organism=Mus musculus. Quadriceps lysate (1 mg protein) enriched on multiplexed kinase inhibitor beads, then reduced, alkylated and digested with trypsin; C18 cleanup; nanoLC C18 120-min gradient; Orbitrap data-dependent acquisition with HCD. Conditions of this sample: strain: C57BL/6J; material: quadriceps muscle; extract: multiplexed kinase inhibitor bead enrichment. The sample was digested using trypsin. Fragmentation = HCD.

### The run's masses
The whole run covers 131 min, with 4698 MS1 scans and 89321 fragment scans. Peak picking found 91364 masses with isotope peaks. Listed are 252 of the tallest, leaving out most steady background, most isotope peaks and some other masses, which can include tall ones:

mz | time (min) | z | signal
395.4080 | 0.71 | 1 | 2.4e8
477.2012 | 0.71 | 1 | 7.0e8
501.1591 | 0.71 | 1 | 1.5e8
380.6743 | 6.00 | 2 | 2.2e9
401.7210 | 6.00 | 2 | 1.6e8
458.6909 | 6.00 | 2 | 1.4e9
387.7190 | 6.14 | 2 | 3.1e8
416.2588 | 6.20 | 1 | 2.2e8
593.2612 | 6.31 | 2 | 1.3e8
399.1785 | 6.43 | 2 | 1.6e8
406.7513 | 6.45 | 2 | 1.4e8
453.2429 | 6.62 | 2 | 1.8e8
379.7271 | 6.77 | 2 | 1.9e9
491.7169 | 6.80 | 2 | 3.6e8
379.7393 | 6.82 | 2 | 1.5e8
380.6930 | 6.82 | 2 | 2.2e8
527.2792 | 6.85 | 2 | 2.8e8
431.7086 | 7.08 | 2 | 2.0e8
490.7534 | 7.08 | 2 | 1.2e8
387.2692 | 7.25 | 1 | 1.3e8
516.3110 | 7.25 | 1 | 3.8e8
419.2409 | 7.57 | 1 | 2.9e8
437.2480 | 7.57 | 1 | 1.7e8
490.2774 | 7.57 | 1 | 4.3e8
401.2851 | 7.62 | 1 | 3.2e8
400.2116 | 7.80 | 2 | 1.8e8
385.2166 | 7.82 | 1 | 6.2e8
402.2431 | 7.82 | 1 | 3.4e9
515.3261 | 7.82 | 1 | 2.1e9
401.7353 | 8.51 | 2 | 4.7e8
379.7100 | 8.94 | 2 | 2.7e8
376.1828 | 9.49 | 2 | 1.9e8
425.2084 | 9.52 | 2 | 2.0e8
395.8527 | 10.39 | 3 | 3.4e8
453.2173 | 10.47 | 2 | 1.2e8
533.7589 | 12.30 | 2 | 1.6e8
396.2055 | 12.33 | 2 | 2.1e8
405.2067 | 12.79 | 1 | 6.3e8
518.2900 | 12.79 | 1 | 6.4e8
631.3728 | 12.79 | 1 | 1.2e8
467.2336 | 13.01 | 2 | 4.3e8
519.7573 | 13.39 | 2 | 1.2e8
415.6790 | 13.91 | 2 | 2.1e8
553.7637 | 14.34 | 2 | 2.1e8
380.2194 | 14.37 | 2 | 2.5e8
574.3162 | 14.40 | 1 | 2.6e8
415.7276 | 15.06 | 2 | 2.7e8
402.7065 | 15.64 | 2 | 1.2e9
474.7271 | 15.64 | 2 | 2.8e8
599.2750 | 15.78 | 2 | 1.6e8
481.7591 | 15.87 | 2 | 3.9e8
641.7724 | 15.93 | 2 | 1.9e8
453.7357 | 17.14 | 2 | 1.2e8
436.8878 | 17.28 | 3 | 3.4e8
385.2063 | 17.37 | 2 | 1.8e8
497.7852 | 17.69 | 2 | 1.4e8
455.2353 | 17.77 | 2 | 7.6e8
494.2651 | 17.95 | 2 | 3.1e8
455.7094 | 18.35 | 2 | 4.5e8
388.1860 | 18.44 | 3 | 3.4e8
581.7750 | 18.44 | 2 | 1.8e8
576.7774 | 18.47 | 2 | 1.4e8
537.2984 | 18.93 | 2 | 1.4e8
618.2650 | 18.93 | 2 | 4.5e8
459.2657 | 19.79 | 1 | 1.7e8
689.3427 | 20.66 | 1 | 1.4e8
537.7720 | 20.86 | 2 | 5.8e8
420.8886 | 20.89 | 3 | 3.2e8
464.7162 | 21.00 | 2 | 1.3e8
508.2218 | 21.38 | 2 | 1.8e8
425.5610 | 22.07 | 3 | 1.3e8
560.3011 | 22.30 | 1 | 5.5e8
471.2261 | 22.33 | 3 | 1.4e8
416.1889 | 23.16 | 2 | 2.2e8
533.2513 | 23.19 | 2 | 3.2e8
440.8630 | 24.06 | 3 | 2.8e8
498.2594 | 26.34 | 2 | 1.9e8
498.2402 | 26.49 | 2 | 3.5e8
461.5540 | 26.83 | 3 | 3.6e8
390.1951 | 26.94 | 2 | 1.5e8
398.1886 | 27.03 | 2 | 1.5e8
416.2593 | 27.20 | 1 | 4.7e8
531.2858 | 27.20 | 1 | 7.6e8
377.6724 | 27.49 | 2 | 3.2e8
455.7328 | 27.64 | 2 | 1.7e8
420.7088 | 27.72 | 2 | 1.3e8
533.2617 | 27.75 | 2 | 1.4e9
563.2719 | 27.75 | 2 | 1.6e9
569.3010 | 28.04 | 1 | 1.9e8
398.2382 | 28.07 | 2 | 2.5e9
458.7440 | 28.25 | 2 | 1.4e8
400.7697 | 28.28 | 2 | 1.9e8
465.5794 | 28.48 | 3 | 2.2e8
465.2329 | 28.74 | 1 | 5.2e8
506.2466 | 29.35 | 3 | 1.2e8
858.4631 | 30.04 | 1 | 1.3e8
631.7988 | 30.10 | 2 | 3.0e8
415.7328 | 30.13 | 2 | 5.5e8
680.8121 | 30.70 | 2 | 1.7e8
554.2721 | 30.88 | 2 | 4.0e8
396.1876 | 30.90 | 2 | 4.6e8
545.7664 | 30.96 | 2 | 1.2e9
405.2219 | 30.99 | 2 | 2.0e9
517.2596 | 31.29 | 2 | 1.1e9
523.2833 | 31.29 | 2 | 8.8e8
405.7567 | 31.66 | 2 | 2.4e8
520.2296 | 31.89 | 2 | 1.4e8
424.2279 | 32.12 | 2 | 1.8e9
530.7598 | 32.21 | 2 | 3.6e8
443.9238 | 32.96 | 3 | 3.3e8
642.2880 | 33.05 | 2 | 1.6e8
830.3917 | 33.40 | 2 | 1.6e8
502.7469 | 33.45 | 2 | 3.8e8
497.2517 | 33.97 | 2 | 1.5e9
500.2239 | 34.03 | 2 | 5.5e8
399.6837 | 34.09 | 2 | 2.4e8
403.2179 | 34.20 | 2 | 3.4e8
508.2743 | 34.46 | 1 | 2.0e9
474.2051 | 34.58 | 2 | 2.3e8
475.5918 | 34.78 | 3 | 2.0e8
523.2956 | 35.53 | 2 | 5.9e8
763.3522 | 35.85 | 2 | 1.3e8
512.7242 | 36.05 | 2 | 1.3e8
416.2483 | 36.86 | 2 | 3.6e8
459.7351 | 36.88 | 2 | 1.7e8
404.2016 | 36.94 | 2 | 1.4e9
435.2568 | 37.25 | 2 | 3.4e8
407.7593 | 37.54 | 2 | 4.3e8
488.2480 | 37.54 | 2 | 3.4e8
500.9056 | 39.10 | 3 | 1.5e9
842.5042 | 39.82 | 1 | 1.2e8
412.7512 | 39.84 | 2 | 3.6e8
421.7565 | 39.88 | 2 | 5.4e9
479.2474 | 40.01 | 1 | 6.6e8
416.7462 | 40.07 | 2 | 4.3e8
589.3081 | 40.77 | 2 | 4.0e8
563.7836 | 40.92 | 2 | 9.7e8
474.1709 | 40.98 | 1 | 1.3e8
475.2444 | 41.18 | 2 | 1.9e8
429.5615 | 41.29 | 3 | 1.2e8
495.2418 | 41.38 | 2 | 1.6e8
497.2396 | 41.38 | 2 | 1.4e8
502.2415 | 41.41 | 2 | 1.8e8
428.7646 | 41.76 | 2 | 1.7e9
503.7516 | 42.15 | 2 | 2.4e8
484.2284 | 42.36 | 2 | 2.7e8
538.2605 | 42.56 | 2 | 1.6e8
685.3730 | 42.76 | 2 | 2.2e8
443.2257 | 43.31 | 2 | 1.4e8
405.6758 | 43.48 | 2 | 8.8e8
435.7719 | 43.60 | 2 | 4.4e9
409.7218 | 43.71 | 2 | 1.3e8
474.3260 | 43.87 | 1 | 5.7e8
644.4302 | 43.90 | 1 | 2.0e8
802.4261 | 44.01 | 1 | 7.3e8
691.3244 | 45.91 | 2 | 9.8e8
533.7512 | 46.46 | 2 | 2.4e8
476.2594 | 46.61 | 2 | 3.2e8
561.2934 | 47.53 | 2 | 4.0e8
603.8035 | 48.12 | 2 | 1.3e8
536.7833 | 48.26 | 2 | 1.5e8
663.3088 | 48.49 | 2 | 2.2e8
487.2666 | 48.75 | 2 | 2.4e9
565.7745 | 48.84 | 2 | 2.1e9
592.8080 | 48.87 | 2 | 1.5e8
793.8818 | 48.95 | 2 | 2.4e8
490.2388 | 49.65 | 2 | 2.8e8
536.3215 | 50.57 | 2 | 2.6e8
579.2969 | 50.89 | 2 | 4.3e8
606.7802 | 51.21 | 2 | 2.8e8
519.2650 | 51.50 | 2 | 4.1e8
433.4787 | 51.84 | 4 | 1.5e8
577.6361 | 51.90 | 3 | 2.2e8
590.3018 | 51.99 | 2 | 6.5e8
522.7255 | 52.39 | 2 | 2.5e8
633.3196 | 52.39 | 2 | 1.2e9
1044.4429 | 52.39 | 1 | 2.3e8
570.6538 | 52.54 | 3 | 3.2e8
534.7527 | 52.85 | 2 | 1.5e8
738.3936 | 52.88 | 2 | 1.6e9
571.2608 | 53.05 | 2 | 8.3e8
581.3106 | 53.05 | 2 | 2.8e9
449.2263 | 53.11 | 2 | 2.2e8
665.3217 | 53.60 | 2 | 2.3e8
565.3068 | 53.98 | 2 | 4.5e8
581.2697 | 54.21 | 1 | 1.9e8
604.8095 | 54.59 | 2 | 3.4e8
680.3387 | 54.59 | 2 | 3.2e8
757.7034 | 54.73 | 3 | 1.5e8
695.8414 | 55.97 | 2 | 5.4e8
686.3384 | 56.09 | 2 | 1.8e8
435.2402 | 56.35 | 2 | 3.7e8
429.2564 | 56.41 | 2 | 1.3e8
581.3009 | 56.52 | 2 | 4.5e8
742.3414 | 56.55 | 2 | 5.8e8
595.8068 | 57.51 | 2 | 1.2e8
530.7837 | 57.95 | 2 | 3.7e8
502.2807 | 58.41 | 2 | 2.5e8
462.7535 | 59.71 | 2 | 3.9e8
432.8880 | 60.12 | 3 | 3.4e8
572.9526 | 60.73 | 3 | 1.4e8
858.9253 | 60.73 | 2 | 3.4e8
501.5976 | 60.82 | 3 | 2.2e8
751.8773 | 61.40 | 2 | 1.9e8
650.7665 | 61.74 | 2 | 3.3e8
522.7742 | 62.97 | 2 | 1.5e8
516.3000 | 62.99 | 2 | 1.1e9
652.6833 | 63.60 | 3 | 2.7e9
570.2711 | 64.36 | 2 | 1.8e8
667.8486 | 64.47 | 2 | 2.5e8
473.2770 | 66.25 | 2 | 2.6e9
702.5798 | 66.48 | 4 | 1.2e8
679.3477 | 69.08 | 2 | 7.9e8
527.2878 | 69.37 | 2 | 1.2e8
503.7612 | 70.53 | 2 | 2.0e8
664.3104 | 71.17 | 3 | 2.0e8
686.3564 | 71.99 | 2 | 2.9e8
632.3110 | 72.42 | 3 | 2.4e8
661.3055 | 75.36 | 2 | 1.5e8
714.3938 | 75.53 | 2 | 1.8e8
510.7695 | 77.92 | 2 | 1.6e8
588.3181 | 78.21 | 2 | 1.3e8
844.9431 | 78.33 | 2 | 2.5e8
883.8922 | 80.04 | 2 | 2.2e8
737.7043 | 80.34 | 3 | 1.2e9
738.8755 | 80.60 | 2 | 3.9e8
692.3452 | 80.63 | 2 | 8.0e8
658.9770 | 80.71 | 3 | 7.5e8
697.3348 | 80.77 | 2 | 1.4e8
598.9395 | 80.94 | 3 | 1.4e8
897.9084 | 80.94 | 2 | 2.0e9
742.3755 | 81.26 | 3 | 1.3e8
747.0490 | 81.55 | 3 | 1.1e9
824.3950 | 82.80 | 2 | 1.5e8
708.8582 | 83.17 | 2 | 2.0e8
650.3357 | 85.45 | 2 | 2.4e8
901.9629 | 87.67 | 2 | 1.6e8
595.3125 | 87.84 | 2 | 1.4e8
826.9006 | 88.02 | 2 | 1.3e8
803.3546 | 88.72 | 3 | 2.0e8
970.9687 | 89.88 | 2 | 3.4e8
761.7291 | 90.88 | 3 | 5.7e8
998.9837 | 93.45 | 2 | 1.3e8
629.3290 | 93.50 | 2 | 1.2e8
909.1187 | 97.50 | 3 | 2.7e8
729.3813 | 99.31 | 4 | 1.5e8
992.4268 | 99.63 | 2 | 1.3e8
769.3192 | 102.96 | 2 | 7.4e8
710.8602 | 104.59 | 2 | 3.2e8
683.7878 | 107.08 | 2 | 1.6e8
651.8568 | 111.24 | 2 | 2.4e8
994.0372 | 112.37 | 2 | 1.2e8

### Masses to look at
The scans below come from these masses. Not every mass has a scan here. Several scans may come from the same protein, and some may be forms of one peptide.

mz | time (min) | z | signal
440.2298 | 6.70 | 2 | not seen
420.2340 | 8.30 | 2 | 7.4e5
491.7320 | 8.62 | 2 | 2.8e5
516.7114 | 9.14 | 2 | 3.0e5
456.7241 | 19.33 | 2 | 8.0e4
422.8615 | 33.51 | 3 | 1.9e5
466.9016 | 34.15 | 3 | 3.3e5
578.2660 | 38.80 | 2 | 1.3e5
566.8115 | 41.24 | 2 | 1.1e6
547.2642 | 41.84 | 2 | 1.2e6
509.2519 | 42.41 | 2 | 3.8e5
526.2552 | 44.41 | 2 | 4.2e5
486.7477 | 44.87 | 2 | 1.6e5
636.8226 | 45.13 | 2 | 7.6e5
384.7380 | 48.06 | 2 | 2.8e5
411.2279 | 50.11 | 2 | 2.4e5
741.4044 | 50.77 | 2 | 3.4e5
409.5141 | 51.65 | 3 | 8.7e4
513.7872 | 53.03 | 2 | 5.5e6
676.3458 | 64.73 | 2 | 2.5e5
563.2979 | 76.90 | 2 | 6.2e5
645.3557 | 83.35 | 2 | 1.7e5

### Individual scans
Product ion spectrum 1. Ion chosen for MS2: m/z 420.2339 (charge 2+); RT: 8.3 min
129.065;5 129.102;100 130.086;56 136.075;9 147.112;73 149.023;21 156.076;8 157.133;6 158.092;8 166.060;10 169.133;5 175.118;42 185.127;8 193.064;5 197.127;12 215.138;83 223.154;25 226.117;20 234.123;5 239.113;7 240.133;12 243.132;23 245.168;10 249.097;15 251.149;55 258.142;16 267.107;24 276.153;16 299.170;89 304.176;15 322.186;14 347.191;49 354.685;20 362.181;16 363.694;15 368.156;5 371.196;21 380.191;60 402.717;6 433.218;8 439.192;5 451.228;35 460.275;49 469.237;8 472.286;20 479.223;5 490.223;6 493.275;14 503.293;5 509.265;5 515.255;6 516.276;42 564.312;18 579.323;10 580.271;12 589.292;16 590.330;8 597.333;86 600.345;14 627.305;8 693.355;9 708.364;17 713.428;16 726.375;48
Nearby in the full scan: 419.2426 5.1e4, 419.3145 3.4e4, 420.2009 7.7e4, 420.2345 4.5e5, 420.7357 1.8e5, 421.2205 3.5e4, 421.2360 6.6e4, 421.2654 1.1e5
First choice: LEHLAEK
Match confidence: secure
Next best: none found
From: Alpha-actinin-2 (Actn2, Q9JI91)
Marked peaks: 129.10 = y1-H2O | 130.09 = y1-NH3 | 147.11 = y1 | 157.13 = int. LA-CO | 185.13 = int. LA | 215.14 = a2 | 223.15 = int. HL-CO | 239.11 = int. EH-CO | 243.13 = b2 | 249.10 = int. EH-H2O | 251.15 = int. HL | 258.14 = y2-H2O | 267.11 = int. EH | 276.15 = y2 | 299.17 = y5++ | 322.19 = int. HLA | 347.19 = y3 | 354.69 = y6-H2O++ | 362.18 = b3-H2O | 363.69 = y6++ | 380.19 = b3 | 451.23 = int. EHLA | 460.28 = y4 | 493.28 = b4 | 564.31 = b5 | 579.32 = y5-H2O | 597.33 = y5 | 693.36 = b6 | 708.36 = y6-H2O | 726.38 = y6

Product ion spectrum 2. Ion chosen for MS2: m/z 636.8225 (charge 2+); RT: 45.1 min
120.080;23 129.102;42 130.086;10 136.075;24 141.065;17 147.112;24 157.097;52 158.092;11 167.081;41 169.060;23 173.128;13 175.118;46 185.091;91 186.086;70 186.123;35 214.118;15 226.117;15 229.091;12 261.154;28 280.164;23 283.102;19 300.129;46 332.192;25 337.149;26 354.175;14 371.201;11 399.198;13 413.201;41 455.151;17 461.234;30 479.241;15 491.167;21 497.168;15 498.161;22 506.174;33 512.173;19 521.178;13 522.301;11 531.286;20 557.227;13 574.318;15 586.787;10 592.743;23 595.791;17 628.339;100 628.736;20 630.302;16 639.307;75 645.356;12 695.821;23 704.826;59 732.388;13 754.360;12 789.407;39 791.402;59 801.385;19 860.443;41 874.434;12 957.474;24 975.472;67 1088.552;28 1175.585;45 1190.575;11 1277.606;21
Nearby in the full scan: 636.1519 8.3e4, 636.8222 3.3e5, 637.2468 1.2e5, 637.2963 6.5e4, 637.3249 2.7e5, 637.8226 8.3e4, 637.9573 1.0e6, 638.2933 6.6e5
First choice: PSLDAGSAIEANK
Match confidence: secure
Next best: none found
From: Isoform 2 of Sarcalumenin (Srl, Q7TQ48-1)
Marked peaks: 129.10 = y1-H2O | 130.09 = y1-NH3 | 147.11 = y1 | 157.10 = a2 | 158.09 = int. AN-CO | 167.08 = b2-H2O | 185.09 = b2 | 186.09 = int. AN | 261.15 = y2 | 280.16 = b3-H2O | 332.19 = y3 | 413.20 = b4 | 461.23 = y4 | 574.32 = y5 | 645.36 = y6 | 732.39 = y7 | 789.41 = y8 | 860.44 = y9 | 975.47 = y10 | 1088.55 = y11 | 1175.59 = y12

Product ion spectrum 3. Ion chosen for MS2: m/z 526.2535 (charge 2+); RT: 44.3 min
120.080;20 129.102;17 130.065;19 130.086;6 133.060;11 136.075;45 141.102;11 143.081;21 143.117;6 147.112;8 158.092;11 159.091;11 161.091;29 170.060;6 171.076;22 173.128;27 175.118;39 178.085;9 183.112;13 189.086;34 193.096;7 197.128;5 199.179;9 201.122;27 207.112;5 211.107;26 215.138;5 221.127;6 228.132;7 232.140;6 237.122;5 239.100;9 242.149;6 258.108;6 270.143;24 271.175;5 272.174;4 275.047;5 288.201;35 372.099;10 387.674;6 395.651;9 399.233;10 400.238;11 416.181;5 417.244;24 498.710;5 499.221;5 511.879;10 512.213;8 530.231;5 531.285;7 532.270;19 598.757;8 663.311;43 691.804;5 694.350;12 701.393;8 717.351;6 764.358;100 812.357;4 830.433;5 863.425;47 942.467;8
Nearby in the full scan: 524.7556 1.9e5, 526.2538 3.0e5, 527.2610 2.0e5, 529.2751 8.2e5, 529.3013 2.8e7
First choice: STVTMDELR
Match confidence: secure
Next best: none found
From: Alpha-actinin-2 (Actn2, Q9JI91)
Marked peaks: 158.09 = y1-NH3 | 161.09 = a2 | 171.08 = b2-H2O | 173.13 = int. TV-CO | 175.12 = y1 | 183.11 = int. TV-H2O | 189.09 = b2 | 201.12 = int. TV | 270.14 = b3-H2O | 271.18 = y2-NH3 | 288.20 = y2 | 399.23 = y3-H2O | 417.24 = y3 | 532.27 = y4 | 663.31 = y5 | 764.36 = y6 | 863.43 = y7

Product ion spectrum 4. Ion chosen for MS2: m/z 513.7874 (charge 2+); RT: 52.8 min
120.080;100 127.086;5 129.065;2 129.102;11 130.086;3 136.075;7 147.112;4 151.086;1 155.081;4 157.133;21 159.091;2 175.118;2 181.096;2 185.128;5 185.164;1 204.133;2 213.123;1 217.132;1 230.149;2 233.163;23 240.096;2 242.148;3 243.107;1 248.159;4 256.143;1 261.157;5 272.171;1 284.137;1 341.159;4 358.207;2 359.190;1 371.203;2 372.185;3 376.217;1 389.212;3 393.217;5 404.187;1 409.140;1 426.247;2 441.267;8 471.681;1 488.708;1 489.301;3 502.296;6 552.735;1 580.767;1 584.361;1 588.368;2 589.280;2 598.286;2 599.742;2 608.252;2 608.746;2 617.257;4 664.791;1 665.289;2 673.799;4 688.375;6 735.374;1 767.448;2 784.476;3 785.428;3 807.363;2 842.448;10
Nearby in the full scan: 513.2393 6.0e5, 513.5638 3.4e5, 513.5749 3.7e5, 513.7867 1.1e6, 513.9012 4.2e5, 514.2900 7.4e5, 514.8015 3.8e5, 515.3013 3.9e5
First choice: AIGPWIQNK
Match confidence: secure
Next best: none found
From: Alpha-actinin-2 (Actn2, Q9JI91)
Marked peaks: 129.10 = y1-H2O | 130.09 = y1-NH3 | 147.11 = y1 | 157.13 = a2 | 159.09 = W immonium | 185.13 = b2 | 242.15 = b3 | 261.16 = y2 | 341.16 = int. GPW | 371.20 = y3-H2O | 372.19 = y3-NH3 | 389.21 = y3 | 393.22 = y6++ | 502.30 = y4 | 688.38 = y5 | 785.43 = y6 | 842.45 = y7

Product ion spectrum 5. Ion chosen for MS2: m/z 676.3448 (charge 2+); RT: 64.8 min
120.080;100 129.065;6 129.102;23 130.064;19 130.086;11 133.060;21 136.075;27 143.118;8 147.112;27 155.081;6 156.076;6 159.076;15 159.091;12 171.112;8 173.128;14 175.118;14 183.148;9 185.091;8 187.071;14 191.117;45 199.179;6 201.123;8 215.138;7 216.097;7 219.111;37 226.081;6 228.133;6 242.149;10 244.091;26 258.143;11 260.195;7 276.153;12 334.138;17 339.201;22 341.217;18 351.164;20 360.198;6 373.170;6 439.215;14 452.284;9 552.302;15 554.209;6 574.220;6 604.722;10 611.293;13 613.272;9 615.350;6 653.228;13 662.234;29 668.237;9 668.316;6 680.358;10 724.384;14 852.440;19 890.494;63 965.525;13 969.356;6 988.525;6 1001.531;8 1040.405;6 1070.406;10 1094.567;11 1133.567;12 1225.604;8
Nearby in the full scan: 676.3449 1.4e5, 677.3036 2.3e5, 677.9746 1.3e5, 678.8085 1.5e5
First choice: FADQPIQIYEK
Match confidence: secure
Next best: none found
From: cAMP-dependent protein kinase catalytic subunit alpha (Prkaca, P05132) (or a close relative)
Marked peaks: 120.08 = F immonium | 129.10 = y1-H2O | 130.09 = y1-NH3 | 136.08 = Y immonium | 147.11 = y1 | 159.08 = int. AD-CO | 187.07 = int. AD | 191.12 = a2 | 216.10 = int. DQ-CO | 219.11 = b2 | 242.15 = int. IQ | 244.09 = int. DQ | 258.14 = y2-H2O | 276.15 = y2 | 334.14 = b3 | 339.20 = int. QPI | 439.22 = y3 | 452.28 = int. PIQI | 552.30 = y4 | 615.35 = int. PIQIY | 680.36 = y5 | 890.49 = y7 | 1001.53 = y8-NH3 | 1133.57 = y9

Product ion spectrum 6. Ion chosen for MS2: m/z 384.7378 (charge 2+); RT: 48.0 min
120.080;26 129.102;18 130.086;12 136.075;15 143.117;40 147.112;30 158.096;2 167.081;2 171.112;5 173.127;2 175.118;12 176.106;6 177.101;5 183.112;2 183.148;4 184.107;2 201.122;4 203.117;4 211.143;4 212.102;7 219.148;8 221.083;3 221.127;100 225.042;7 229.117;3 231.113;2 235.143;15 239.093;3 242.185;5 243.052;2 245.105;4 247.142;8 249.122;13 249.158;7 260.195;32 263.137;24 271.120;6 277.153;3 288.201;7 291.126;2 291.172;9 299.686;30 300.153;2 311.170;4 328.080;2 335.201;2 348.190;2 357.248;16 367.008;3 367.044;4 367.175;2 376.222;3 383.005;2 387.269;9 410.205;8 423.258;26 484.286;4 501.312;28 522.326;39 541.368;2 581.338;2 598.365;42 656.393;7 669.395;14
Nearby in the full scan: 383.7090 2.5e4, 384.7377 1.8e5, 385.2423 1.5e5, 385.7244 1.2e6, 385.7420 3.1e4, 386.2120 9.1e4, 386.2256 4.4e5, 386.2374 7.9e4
First choice: GIPNVLR
Match confidence: probable
Next best: none found
From: Cytochrome b-c1 complex subunit 8 (Uqcrq, Q9CQ69)
Marked peaks: 143.12 = a2 | 171.11 = b2 | 175.12 = y1 | 288.20 = y2 | 291.17 = y5-NH3++ | 299.69 = y5++ | 311.17 = int. PNV | 376.22 = parent-NH3++ | 387.27 = y3 | 484.29 = y4-NH3 | 501.31 = y4 | 581.34 = y5-NH3 | 598.37 = y5

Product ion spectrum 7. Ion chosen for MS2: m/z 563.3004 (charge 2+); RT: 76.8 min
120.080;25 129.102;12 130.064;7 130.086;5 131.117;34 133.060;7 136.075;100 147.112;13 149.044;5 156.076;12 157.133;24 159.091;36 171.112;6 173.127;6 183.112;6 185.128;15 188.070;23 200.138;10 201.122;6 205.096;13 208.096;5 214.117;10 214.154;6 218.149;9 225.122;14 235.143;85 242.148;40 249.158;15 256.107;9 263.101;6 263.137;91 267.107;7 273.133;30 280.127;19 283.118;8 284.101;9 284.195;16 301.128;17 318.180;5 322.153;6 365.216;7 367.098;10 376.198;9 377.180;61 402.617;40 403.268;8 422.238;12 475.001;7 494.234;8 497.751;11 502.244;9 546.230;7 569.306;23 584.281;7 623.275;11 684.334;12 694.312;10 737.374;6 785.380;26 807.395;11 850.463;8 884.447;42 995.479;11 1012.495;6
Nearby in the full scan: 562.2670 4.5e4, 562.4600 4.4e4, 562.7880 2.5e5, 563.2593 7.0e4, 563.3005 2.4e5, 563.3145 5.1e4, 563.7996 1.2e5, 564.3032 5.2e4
First choice: IQVTDFGFAK
Match confidence: secure
Next best: none found
From: cAMP-dependent protein kinase catalytic subunit alpha (Prkaca, P05132) (or a close relative)
Marked peaks: 120.08 = F immonium | 129.10 = y1-H2O | 130.09 = y1-NH3 | 147.11 = y1 | 200.14 = y2-H2O | 201.12 = y2-NH3 | 214.15 = a2 | 218.15 = y2 | 225.12 = b2-NH3 | 242.15 = b2 | 365.22 = y3 | 422.24 = y4 | 497.75 = y9-H2O++ | 569.31 = y5 | 684.33 = y6 | 785.38 = y7 | 884.45 = y8 | 995.48 = y9-NH3

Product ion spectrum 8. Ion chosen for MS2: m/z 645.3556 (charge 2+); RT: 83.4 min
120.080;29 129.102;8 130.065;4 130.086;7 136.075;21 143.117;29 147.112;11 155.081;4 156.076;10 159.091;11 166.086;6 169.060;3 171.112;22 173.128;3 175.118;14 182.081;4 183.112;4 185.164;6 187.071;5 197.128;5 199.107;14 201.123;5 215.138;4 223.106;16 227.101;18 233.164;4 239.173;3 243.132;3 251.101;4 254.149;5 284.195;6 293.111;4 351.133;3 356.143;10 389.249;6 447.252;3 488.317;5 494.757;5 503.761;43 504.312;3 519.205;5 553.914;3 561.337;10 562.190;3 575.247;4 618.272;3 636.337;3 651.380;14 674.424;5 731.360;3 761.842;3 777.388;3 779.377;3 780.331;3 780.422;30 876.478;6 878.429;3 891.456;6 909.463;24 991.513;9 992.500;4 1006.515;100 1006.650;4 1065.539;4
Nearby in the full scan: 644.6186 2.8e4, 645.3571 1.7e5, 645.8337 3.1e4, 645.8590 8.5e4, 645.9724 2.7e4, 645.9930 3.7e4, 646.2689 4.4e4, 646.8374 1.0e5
First choice: GIIPEEYVLTR
Match confidence: secure
Next best: none found
From: ATP-sensitive inward rectifier potassium channel 11 (Kcnj11, Q61743)
Marked peaks: 136.08 = Y immonium | 143.12 = a2 | 171.11 = b2 | 175.12 = y1 | 197.13 = int. LT-H2O | 199.11 = int. PE-CO | 215.14 = int. LT | 227.10 = int. PE | 284.20 = b3 | 293.11 = int. EY | 356.14 = int. PEE | 389.25 = y3 | 488.32 = y4 | 494.76 = y8-H2O++ | 503.76 = y8++ | 519.21 = int. PEEY | 618.27 = int. PEEYV | 651.38 = y5 | 731.36 = int. PEEYVL | 780.42 = y6 | 891.46 = y7-H2O | 909.46 = y7 | 1006.52 = y8

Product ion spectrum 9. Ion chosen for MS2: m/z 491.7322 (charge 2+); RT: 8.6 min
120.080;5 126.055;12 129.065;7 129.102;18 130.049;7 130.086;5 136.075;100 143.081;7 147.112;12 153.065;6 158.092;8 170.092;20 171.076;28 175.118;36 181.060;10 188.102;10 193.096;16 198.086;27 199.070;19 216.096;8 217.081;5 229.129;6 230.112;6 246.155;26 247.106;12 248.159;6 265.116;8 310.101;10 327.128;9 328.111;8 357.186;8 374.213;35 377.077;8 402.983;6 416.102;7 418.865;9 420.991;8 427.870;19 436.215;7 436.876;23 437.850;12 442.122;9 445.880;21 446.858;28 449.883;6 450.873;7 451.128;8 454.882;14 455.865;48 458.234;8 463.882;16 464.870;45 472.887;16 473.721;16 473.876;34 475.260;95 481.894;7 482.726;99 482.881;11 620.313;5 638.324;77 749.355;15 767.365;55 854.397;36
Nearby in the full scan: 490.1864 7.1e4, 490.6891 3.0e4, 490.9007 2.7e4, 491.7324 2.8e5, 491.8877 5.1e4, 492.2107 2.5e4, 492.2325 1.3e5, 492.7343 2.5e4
First choice: QSEYTQAR
Match confidence: secure
Next best: none found
From: Isoform 2 of Sarcalumenin (Srl, Q7TQ48-1)
Marked peaks: 136.08 = Y immonium | 158.09 = y1-NH3 | 175.12 = y1 | 188.10 = a2 | 198.09 = b2-H2O | 199.07 = b2-NH3 | 216.10 = b2 | 217.08 = int. SE | 229.13 = y2-NH3 | 230.11 = int. TQ | 246.16 = y2 | 247.11 = int. YT-H2O | 265.12 = int. YT | 327.13 = b3-H2O | 328.11 = b3-NH3 | 357.19 = y3-NH3 | 374.21 = y3 | 458.23 = y4-NH3 | 475.26 = y4 | 482.73 = parent-H2O++ | 620.31 = y5-H2O | 638.32 = y5 | 749.36 = y6-H2O | 767.37 = y6 | 854.40 = y7

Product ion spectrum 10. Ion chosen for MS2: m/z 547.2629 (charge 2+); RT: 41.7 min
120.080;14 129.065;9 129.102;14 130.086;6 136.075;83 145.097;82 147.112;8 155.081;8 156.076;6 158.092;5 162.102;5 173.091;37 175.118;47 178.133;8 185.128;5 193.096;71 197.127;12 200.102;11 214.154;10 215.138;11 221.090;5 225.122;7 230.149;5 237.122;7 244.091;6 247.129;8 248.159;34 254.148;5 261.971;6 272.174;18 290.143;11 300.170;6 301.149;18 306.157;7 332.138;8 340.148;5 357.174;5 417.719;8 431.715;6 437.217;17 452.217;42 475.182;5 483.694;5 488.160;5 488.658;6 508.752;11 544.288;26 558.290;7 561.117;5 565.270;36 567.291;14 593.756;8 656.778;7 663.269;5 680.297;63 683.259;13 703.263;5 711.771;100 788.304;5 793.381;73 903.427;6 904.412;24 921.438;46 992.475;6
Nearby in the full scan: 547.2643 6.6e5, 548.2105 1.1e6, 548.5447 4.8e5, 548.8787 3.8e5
First choice: TAQLDQFDR
Match confidence: secure
Next best: none found
From: cAMP-dependent protein kinase catalytic subunit alpha (Prkaca, P05132)
Marked peaks: 120.08 = F immonium | 145.10 = a2 | 155.08 = b2-H2O | 158.09 = y1-NH3 | 173.09 = b2 | 175.12 = y1 | 200.10 = int. AQ | 244.09 = int. DQ | 290.14 = y2 | 301.15 = b3 | 332.14 = y5-NH3++ | 357.17 = int. QLD | 437.22 = y3 | 452.22 = y7-H2O++ | 565.27 = y4 | 663.27 = y5-NH3 | 680.30 = y5 | 793.38 = y6 | 903.43 = y7-H2O | 904.41 = y7-NH3 | 921.44 = y7 | 992.48 = y8

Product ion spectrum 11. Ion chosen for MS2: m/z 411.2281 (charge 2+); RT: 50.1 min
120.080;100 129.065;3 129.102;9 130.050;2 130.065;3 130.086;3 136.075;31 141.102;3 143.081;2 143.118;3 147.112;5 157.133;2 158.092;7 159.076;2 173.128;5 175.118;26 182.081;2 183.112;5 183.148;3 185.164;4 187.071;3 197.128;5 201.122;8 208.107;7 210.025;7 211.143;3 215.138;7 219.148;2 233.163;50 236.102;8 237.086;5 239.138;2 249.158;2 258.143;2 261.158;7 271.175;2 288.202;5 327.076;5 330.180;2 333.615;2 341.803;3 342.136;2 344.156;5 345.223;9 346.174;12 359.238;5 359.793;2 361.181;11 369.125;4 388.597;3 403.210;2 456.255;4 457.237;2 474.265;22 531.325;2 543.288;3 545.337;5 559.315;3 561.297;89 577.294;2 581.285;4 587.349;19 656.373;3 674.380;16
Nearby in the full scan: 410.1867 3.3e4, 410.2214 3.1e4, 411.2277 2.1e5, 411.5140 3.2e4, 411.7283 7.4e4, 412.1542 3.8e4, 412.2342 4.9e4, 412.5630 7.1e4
First choice: FLSLGER
Match confidence: secure
Next best: none found
From: Cyclin-dependent kinase 16 (Cdk16, Q04735)
Marked peaks: 120.08 = F immonium | 158.09 = y1-NH3 | 159.08 = int. GE-CO | 173.13 = int. LS-CO | 175.12 = y1 | 183.11 = int. LS-H2O | 187.07 = int. GE | 201.12 = int. LS | 233.16 = a2 | 258.14 = int. SLG | 261.16 = b2 | 330.18 = b3-H2O | 344.16 = y3-NH3 | 361.18 = y3 | 456.26 = y4-H2O | 457.24 = y4-NH3 | 474.27 = y4 | 543.29 = y5-H2O | 561.30 = y5 | 656.37 = y6-H2O | 674.38 = y6

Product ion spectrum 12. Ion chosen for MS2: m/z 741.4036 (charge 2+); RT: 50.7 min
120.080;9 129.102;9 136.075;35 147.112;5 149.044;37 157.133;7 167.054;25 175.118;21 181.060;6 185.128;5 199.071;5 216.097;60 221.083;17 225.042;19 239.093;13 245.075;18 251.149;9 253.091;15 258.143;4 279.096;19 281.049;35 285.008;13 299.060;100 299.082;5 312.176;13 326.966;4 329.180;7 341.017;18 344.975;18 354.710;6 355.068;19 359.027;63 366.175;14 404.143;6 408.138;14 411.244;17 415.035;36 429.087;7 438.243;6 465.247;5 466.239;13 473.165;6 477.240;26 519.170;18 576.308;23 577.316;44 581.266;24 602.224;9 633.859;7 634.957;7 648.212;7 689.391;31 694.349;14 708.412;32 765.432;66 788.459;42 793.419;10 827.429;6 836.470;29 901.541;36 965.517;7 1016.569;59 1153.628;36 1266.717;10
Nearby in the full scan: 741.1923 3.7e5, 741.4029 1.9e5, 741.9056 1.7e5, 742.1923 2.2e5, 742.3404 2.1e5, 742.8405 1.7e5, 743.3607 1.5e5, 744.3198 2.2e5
First choice: SQIHDIVLVGGSTR
Match confidence: secure
Next best: none found
From: Heat shock cognate 71 kDa protein (Hspa8, P63017)
Marked peaks: 175.12 = y1 | 199.07 = b2-NH3 | 216.10 = b2 | 329.18 = b3 | 366.18 = int. IHD | 438.24 = a4 | 465.25 = int. HDIV | 466.24 = b4 | 477.24 = y5 | 576.31 = y6 | 577.32 = y11++ | 581.27 = b5 | 633.86 = y12++ | 689.39 = y7 | 694.35 = b6 | 788.46 = y8 | 793.42 = b7 | 901.54 = y9 | 1016.57 = y10 | 1153.63 = y11 | 1266.72 = y12

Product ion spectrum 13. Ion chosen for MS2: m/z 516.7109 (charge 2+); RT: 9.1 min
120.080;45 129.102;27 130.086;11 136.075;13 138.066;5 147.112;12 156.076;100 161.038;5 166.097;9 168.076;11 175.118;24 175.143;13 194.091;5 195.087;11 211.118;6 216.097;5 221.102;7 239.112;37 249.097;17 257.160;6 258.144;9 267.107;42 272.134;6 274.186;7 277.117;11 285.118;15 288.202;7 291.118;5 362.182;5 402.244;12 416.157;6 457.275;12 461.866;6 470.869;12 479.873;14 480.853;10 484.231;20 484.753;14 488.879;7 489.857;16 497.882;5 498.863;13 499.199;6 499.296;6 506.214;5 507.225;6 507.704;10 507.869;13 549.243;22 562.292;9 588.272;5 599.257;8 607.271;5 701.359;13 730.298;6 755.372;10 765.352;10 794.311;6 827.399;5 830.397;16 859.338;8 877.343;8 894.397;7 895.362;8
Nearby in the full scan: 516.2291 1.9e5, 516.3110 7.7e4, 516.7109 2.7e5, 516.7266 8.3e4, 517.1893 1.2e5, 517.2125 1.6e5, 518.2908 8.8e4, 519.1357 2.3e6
First choice: HTNYTMEH
Match confidence: secure
Next best: none found
From: Alpha-actinin-2 (Actn2, Q9JI91) (or a close relative)
Marked peaks: 136.08 = Y immonium | 138.07 = y1-H2O | 156.08 = y1 | 211.12 = a2 | 221.10 = b2-H2O | 239.11 = b2 | 267.11 = y2-H2O | 285.12 = y2 | 416.16 = y3 | 507.70 = parent-H2O++ | 599.26 = b5-H2O | 730.30 = b6-H2O | 794.31 = y6 | 859.34 = b7-H2O | 877.34 = b7 | 895.36 = y7

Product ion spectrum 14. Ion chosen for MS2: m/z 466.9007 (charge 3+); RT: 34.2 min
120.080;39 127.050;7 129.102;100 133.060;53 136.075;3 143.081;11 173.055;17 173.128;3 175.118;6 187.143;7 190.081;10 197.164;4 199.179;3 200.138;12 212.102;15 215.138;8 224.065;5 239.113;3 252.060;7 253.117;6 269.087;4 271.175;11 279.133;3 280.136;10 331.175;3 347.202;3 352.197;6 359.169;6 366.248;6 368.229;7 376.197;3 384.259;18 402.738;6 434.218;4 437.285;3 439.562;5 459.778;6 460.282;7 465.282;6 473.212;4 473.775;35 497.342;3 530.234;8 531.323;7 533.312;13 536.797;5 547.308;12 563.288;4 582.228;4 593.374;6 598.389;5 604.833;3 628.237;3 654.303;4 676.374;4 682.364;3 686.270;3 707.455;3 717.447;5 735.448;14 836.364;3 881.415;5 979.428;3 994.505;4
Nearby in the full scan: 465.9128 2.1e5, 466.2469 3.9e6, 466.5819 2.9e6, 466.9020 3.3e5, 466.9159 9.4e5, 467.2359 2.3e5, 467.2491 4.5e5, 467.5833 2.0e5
First choice: none found

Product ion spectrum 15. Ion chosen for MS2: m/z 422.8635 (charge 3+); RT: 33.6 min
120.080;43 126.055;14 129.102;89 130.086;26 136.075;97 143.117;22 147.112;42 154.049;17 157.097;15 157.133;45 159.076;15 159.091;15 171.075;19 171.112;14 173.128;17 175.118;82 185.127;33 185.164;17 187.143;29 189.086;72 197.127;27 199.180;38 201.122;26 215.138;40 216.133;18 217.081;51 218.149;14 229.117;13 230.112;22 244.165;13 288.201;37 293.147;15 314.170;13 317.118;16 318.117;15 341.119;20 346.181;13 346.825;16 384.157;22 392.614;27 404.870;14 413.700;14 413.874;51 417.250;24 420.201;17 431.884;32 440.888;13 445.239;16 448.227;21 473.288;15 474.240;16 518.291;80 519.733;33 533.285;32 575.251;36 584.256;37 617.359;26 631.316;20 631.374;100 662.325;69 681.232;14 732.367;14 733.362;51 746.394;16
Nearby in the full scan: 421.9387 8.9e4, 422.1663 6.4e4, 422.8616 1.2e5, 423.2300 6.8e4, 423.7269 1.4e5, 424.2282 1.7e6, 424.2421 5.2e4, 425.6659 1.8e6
First choice: VEIIANDQGNR and a potassium ion in place of a proton (+37.956 Da), position not fixed by the fragments
Match confidence: uncertain
Next best: none found
From: Heat shock cognate 71 kDa protein (Hspa8, P63017) (or a close relative), if the peptide is right
Marked peaks: 175.12 = y1 | 201.12 = a2 | 229.12 = b2 | 346.18 = y3 | 346.83 = y9+++ | 474.24 = y4 | 519.73 = y9++ | 575.25 = y10-H2O++ | 584.26 = y10++

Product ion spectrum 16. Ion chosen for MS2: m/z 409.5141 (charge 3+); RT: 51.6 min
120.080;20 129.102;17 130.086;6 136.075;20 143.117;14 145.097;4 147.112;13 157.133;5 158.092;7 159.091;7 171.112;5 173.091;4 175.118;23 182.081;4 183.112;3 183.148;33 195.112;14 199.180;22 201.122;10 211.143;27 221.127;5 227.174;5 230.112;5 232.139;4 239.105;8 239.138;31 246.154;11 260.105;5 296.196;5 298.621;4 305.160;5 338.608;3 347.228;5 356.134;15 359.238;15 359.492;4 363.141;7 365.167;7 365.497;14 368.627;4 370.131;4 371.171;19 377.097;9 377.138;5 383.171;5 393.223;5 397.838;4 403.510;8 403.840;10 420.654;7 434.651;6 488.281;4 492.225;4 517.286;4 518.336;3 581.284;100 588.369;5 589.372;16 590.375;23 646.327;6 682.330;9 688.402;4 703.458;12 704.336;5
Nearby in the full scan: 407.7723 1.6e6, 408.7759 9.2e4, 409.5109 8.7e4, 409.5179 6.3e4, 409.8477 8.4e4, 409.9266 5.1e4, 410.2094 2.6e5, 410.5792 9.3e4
First choice: DQSLQEELAR + a calcium ion in place of two protons (+37.947 Da) (site open)
Match confidence: uncertain
Next best: none found
From: Alpha-actinin-2 (Actn2, Q9JI91), if the peptide is right
Marked peaks: 158.09 = y1-NH3 | 175.12 = y1 | 246.15 = y2 | 359.24 = y3 | 371.17 = y9+++ | 403.51 = parent-H2O+++ | 403.84 = parent-NH3+++ | 488.28 = y4 | 492.23 = y8++

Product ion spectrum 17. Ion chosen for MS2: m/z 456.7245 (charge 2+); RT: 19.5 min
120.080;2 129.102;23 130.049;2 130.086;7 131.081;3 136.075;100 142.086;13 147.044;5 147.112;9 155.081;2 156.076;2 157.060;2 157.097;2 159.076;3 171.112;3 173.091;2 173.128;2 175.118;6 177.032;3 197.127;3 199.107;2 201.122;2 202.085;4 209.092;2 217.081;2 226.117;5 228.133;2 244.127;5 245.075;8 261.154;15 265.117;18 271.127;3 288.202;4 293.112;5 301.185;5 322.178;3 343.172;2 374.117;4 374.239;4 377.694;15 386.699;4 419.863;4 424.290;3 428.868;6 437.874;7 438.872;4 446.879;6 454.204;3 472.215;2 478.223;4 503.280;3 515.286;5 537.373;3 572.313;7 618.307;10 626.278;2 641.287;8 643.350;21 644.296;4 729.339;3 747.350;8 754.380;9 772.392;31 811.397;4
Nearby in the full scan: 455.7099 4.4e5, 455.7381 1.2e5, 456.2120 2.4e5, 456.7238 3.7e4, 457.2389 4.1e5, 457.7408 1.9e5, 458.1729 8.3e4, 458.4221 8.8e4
First choice: TGIYTSDR
Match confidence: secure
Next best: none found
From: Large ribosomal subunit protein mL41 (Mrpl41, Q9CQN7)
Marked peaks: 131.08 = a2 | 136.08 = Y immonium | 159.08 = b2 | 175.12 = y1 | 377.69 = y6++ | 478.22 = y4 | 641.29 = y5 | 754.38 = y6 | 811.40 = y7
Likely co-fragmented peptide: YEDEINK, charge 2, m/z 455.71; its peaks: 147.11 = y1 | 261.15 = y2 | 293.11 = b2 | 374.24 = y3 | 503.28 = y4 | 618.31 = y5 | 747.35 = y6

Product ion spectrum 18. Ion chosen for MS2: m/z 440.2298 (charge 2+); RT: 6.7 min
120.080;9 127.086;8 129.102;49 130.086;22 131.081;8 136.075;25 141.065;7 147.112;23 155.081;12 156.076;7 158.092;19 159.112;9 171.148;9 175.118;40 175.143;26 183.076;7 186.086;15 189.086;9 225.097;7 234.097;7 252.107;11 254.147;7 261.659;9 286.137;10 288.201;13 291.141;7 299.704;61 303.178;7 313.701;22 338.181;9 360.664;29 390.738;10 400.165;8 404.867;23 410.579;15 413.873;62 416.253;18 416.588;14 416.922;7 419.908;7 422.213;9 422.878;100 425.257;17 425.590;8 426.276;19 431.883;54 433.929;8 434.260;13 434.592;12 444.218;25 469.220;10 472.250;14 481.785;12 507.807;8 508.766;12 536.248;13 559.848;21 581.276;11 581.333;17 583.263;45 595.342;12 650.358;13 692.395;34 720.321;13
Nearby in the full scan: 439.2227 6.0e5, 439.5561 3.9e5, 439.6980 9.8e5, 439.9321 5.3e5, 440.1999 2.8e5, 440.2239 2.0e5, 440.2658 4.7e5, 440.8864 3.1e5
First choice: none found

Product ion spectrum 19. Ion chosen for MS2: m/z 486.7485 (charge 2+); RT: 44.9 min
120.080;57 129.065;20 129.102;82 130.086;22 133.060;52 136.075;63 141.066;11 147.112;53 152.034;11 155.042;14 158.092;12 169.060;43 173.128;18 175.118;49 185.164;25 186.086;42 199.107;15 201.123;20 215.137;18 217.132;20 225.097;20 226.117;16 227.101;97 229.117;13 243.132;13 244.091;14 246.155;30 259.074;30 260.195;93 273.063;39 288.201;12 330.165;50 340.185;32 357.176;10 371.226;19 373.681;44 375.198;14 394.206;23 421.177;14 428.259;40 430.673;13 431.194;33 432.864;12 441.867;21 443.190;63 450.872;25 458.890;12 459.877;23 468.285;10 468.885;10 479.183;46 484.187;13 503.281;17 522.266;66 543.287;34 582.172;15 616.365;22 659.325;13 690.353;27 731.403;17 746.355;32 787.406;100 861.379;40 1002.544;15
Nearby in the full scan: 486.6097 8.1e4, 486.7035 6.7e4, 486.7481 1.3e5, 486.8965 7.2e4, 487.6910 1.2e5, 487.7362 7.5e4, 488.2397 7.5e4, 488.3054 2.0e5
First choice: GQPFDVGPR
Match confidence: probable
Next best: none found
From: Mitogen-activated protein kinase 3 (Mapk3, Q63844)
Marked peaks: 120.08 = F immonium | 158.09 = a2 | 169.06 = b2-NH3 | 175.12 = y1 | 186.09 = b2 | 394.21 = y7++ | 428.26 = y4 | 543.29 = y5 | 690.35 = y6 | 787.41 = y7

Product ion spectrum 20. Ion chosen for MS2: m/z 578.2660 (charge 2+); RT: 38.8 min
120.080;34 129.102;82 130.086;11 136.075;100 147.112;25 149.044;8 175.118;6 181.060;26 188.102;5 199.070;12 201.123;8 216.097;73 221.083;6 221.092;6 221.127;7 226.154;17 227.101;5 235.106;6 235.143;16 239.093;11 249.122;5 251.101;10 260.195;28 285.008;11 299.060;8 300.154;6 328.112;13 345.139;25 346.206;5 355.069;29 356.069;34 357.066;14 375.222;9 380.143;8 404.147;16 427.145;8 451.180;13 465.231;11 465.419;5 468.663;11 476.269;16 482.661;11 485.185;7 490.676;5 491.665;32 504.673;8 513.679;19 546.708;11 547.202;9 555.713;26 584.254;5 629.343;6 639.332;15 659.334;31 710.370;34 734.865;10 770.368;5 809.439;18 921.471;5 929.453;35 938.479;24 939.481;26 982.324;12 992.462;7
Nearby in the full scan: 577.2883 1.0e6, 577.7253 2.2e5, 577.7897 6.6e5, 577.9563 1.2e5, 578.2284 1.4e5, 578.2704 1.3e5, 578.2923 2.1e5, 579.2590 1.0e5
First choice: YGFEPTQEGK
Match confidence: probable
Next best: none found
From: Large ribosomal subunit protein mL41 (Mrpl41, Q9CQN7)
Marked peaks: 120.08 = F immonium | 129.10 = y1-H2O | 130.09 = y1-NH3 | 136.08 = Y immonium | 147.11 = y1 | 221.09 = b2 | 659.33 = y6 | 770.37 = y7-H2O | 992.46 = y9
Likely co-fragmented peptide: SQEVAYTDIK, charge 2, m/z 577.29; its peaks: 216.10 = b2 | 260.20 = y2 | 345.14 = b3 | 375.22 = y3 | 476.27 = y4 | 639.33 = y5 | 710.37 = y6 | 809.44 = y7 | 938.48 = y8

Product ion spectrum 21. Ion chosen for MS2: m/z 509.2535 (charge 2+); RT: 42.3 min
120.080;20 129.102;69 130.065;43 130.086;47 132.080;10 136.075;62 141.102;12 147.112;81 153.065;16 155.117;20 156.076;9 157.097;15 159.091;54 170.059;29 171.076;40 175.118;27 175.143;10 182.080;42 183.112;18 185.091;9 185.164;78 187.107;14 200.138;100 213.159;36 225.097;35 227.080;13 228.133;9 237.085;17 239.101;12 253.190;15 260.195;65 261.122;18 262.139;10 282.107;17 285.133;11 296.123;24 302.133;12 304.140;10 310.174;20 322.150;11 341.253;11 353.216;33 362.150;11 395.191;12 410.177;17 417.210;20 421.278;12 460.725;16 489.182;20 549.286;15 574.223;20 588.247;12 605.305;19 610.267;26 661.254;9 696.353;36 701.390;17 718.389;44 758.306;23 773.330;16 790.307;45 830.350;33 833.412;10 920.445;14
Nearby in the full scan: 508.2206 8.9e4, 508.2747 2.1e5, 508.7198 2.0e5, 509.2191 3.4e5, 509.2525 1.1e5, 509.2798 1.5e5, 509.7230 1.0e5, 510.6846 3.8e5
First choice: PSHFSSDLK
Match confidence: secure
Next best: none found
From: cAMP-dependent protein kinase catalytic subunit alpha (Prkaca, P05132) (or a close relative)
Marked peaks: 120.08 = F immonium | 129.10 = y1-H2O | 130.09 = y1-NH3 | 147.11 = y1 | 157.10 = a2 | 185.09 = b2 | 260.20 = y2 | 304.14 = b3-H2O | 322.15 = b3 | 417.21 = y7++ | 460.73 = y8++ | 549.29 = y5 | 696.35 = y6 | 758.31 = b7 | 833.41 = y7 | 920.45 = y8

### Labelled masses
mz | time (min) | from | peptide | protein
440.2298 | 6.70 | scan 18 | unlabelled | -
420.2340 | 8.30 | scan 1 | LEHLAEK | Actn2
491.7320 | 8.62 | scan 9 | QSEYTQAR | Srl
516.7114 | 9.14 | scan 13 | HTNYTMEH | Actn2 (or a close relative)
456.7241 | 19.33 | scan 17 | TGIYTSDR | Mrpl41
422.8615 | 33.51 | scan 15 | VEIIANDQGNR and a potassium ion in place of a proton (+37.956 Da), position not fixed by the fragments (only a guess) | Hspa8 (or a close relative), if the peptide is right
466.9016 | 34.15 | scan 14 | unlabelled | -
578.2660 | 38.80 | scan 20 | YGFEPTQEGK | Mrpl41
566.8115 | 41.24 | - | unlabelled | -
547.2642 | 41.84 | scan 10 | TAQLDQFDR | Prkaca
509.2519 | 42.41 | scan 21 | PSHFSSDLK | Prkaca (or a close relative)
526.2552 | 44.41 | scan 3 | STVTMDELR | Actn2
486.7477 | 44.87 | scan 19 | GQPFDVGPR | Mapk3
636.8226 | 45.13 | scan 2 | PSLDAGSAIEANK | Srl
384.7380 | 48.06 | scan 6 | GIPNVLR | Uqcrq
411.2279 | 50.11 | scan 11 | FLSLGER | Cdk16
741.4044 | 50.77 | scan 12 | SQIHDIVLVGGSTR | Hspa8
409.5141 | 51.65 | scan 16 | DQSLQEELAR, carrying a calcium ion in place of two protons (+37.947 Da) at an undetermined site (only a guess) | Actn2, if the peptide is right
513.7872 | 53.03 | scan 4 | AIGPWIQNK | Actn2
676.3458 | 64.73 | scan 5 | FADQPIQIYEK | Prkaca (or a close relative)
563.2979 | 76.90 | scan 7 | IQVTDFGFAK | Prkaca (or a close relative)
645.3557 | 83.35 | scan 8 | GIIPEEYVLTR | Kcnj11

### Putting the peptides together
- Scans 1, 3, 4 and 13: 4 peptides of Alpha-actinin-2 (Actn2, Q9JI91). These scans cover residues 399-405, 600-608, 648-656 and 712-719 of its 894 residues. 1 of the peptides could also come from a close relative. Scan 16 may belong here too.
- Scans 2 and 9: 2 peptides of Isoform 2 of Sarcalumenin (Srl, Q7TQ48-1). These scans cover residues 316-336 of its 910 residues.
- Scans 5, 7, 10 and 21: 4 peptides of cAMP-dependent protein kinase catalytic subunit alpha (Prkaca, P05132). These scans cover residues 38-46, 181-190, 240-250 and 259-267 of its 351 residues. 3 of the peptides could also come from a close relative.
- Scans 17 and 20: 2 peptides of Large ribosomal subunit protein mL41 (Mrpl41, Q9CQN7). These scans cover residues 39-46 and 115-124 of its 135 residues.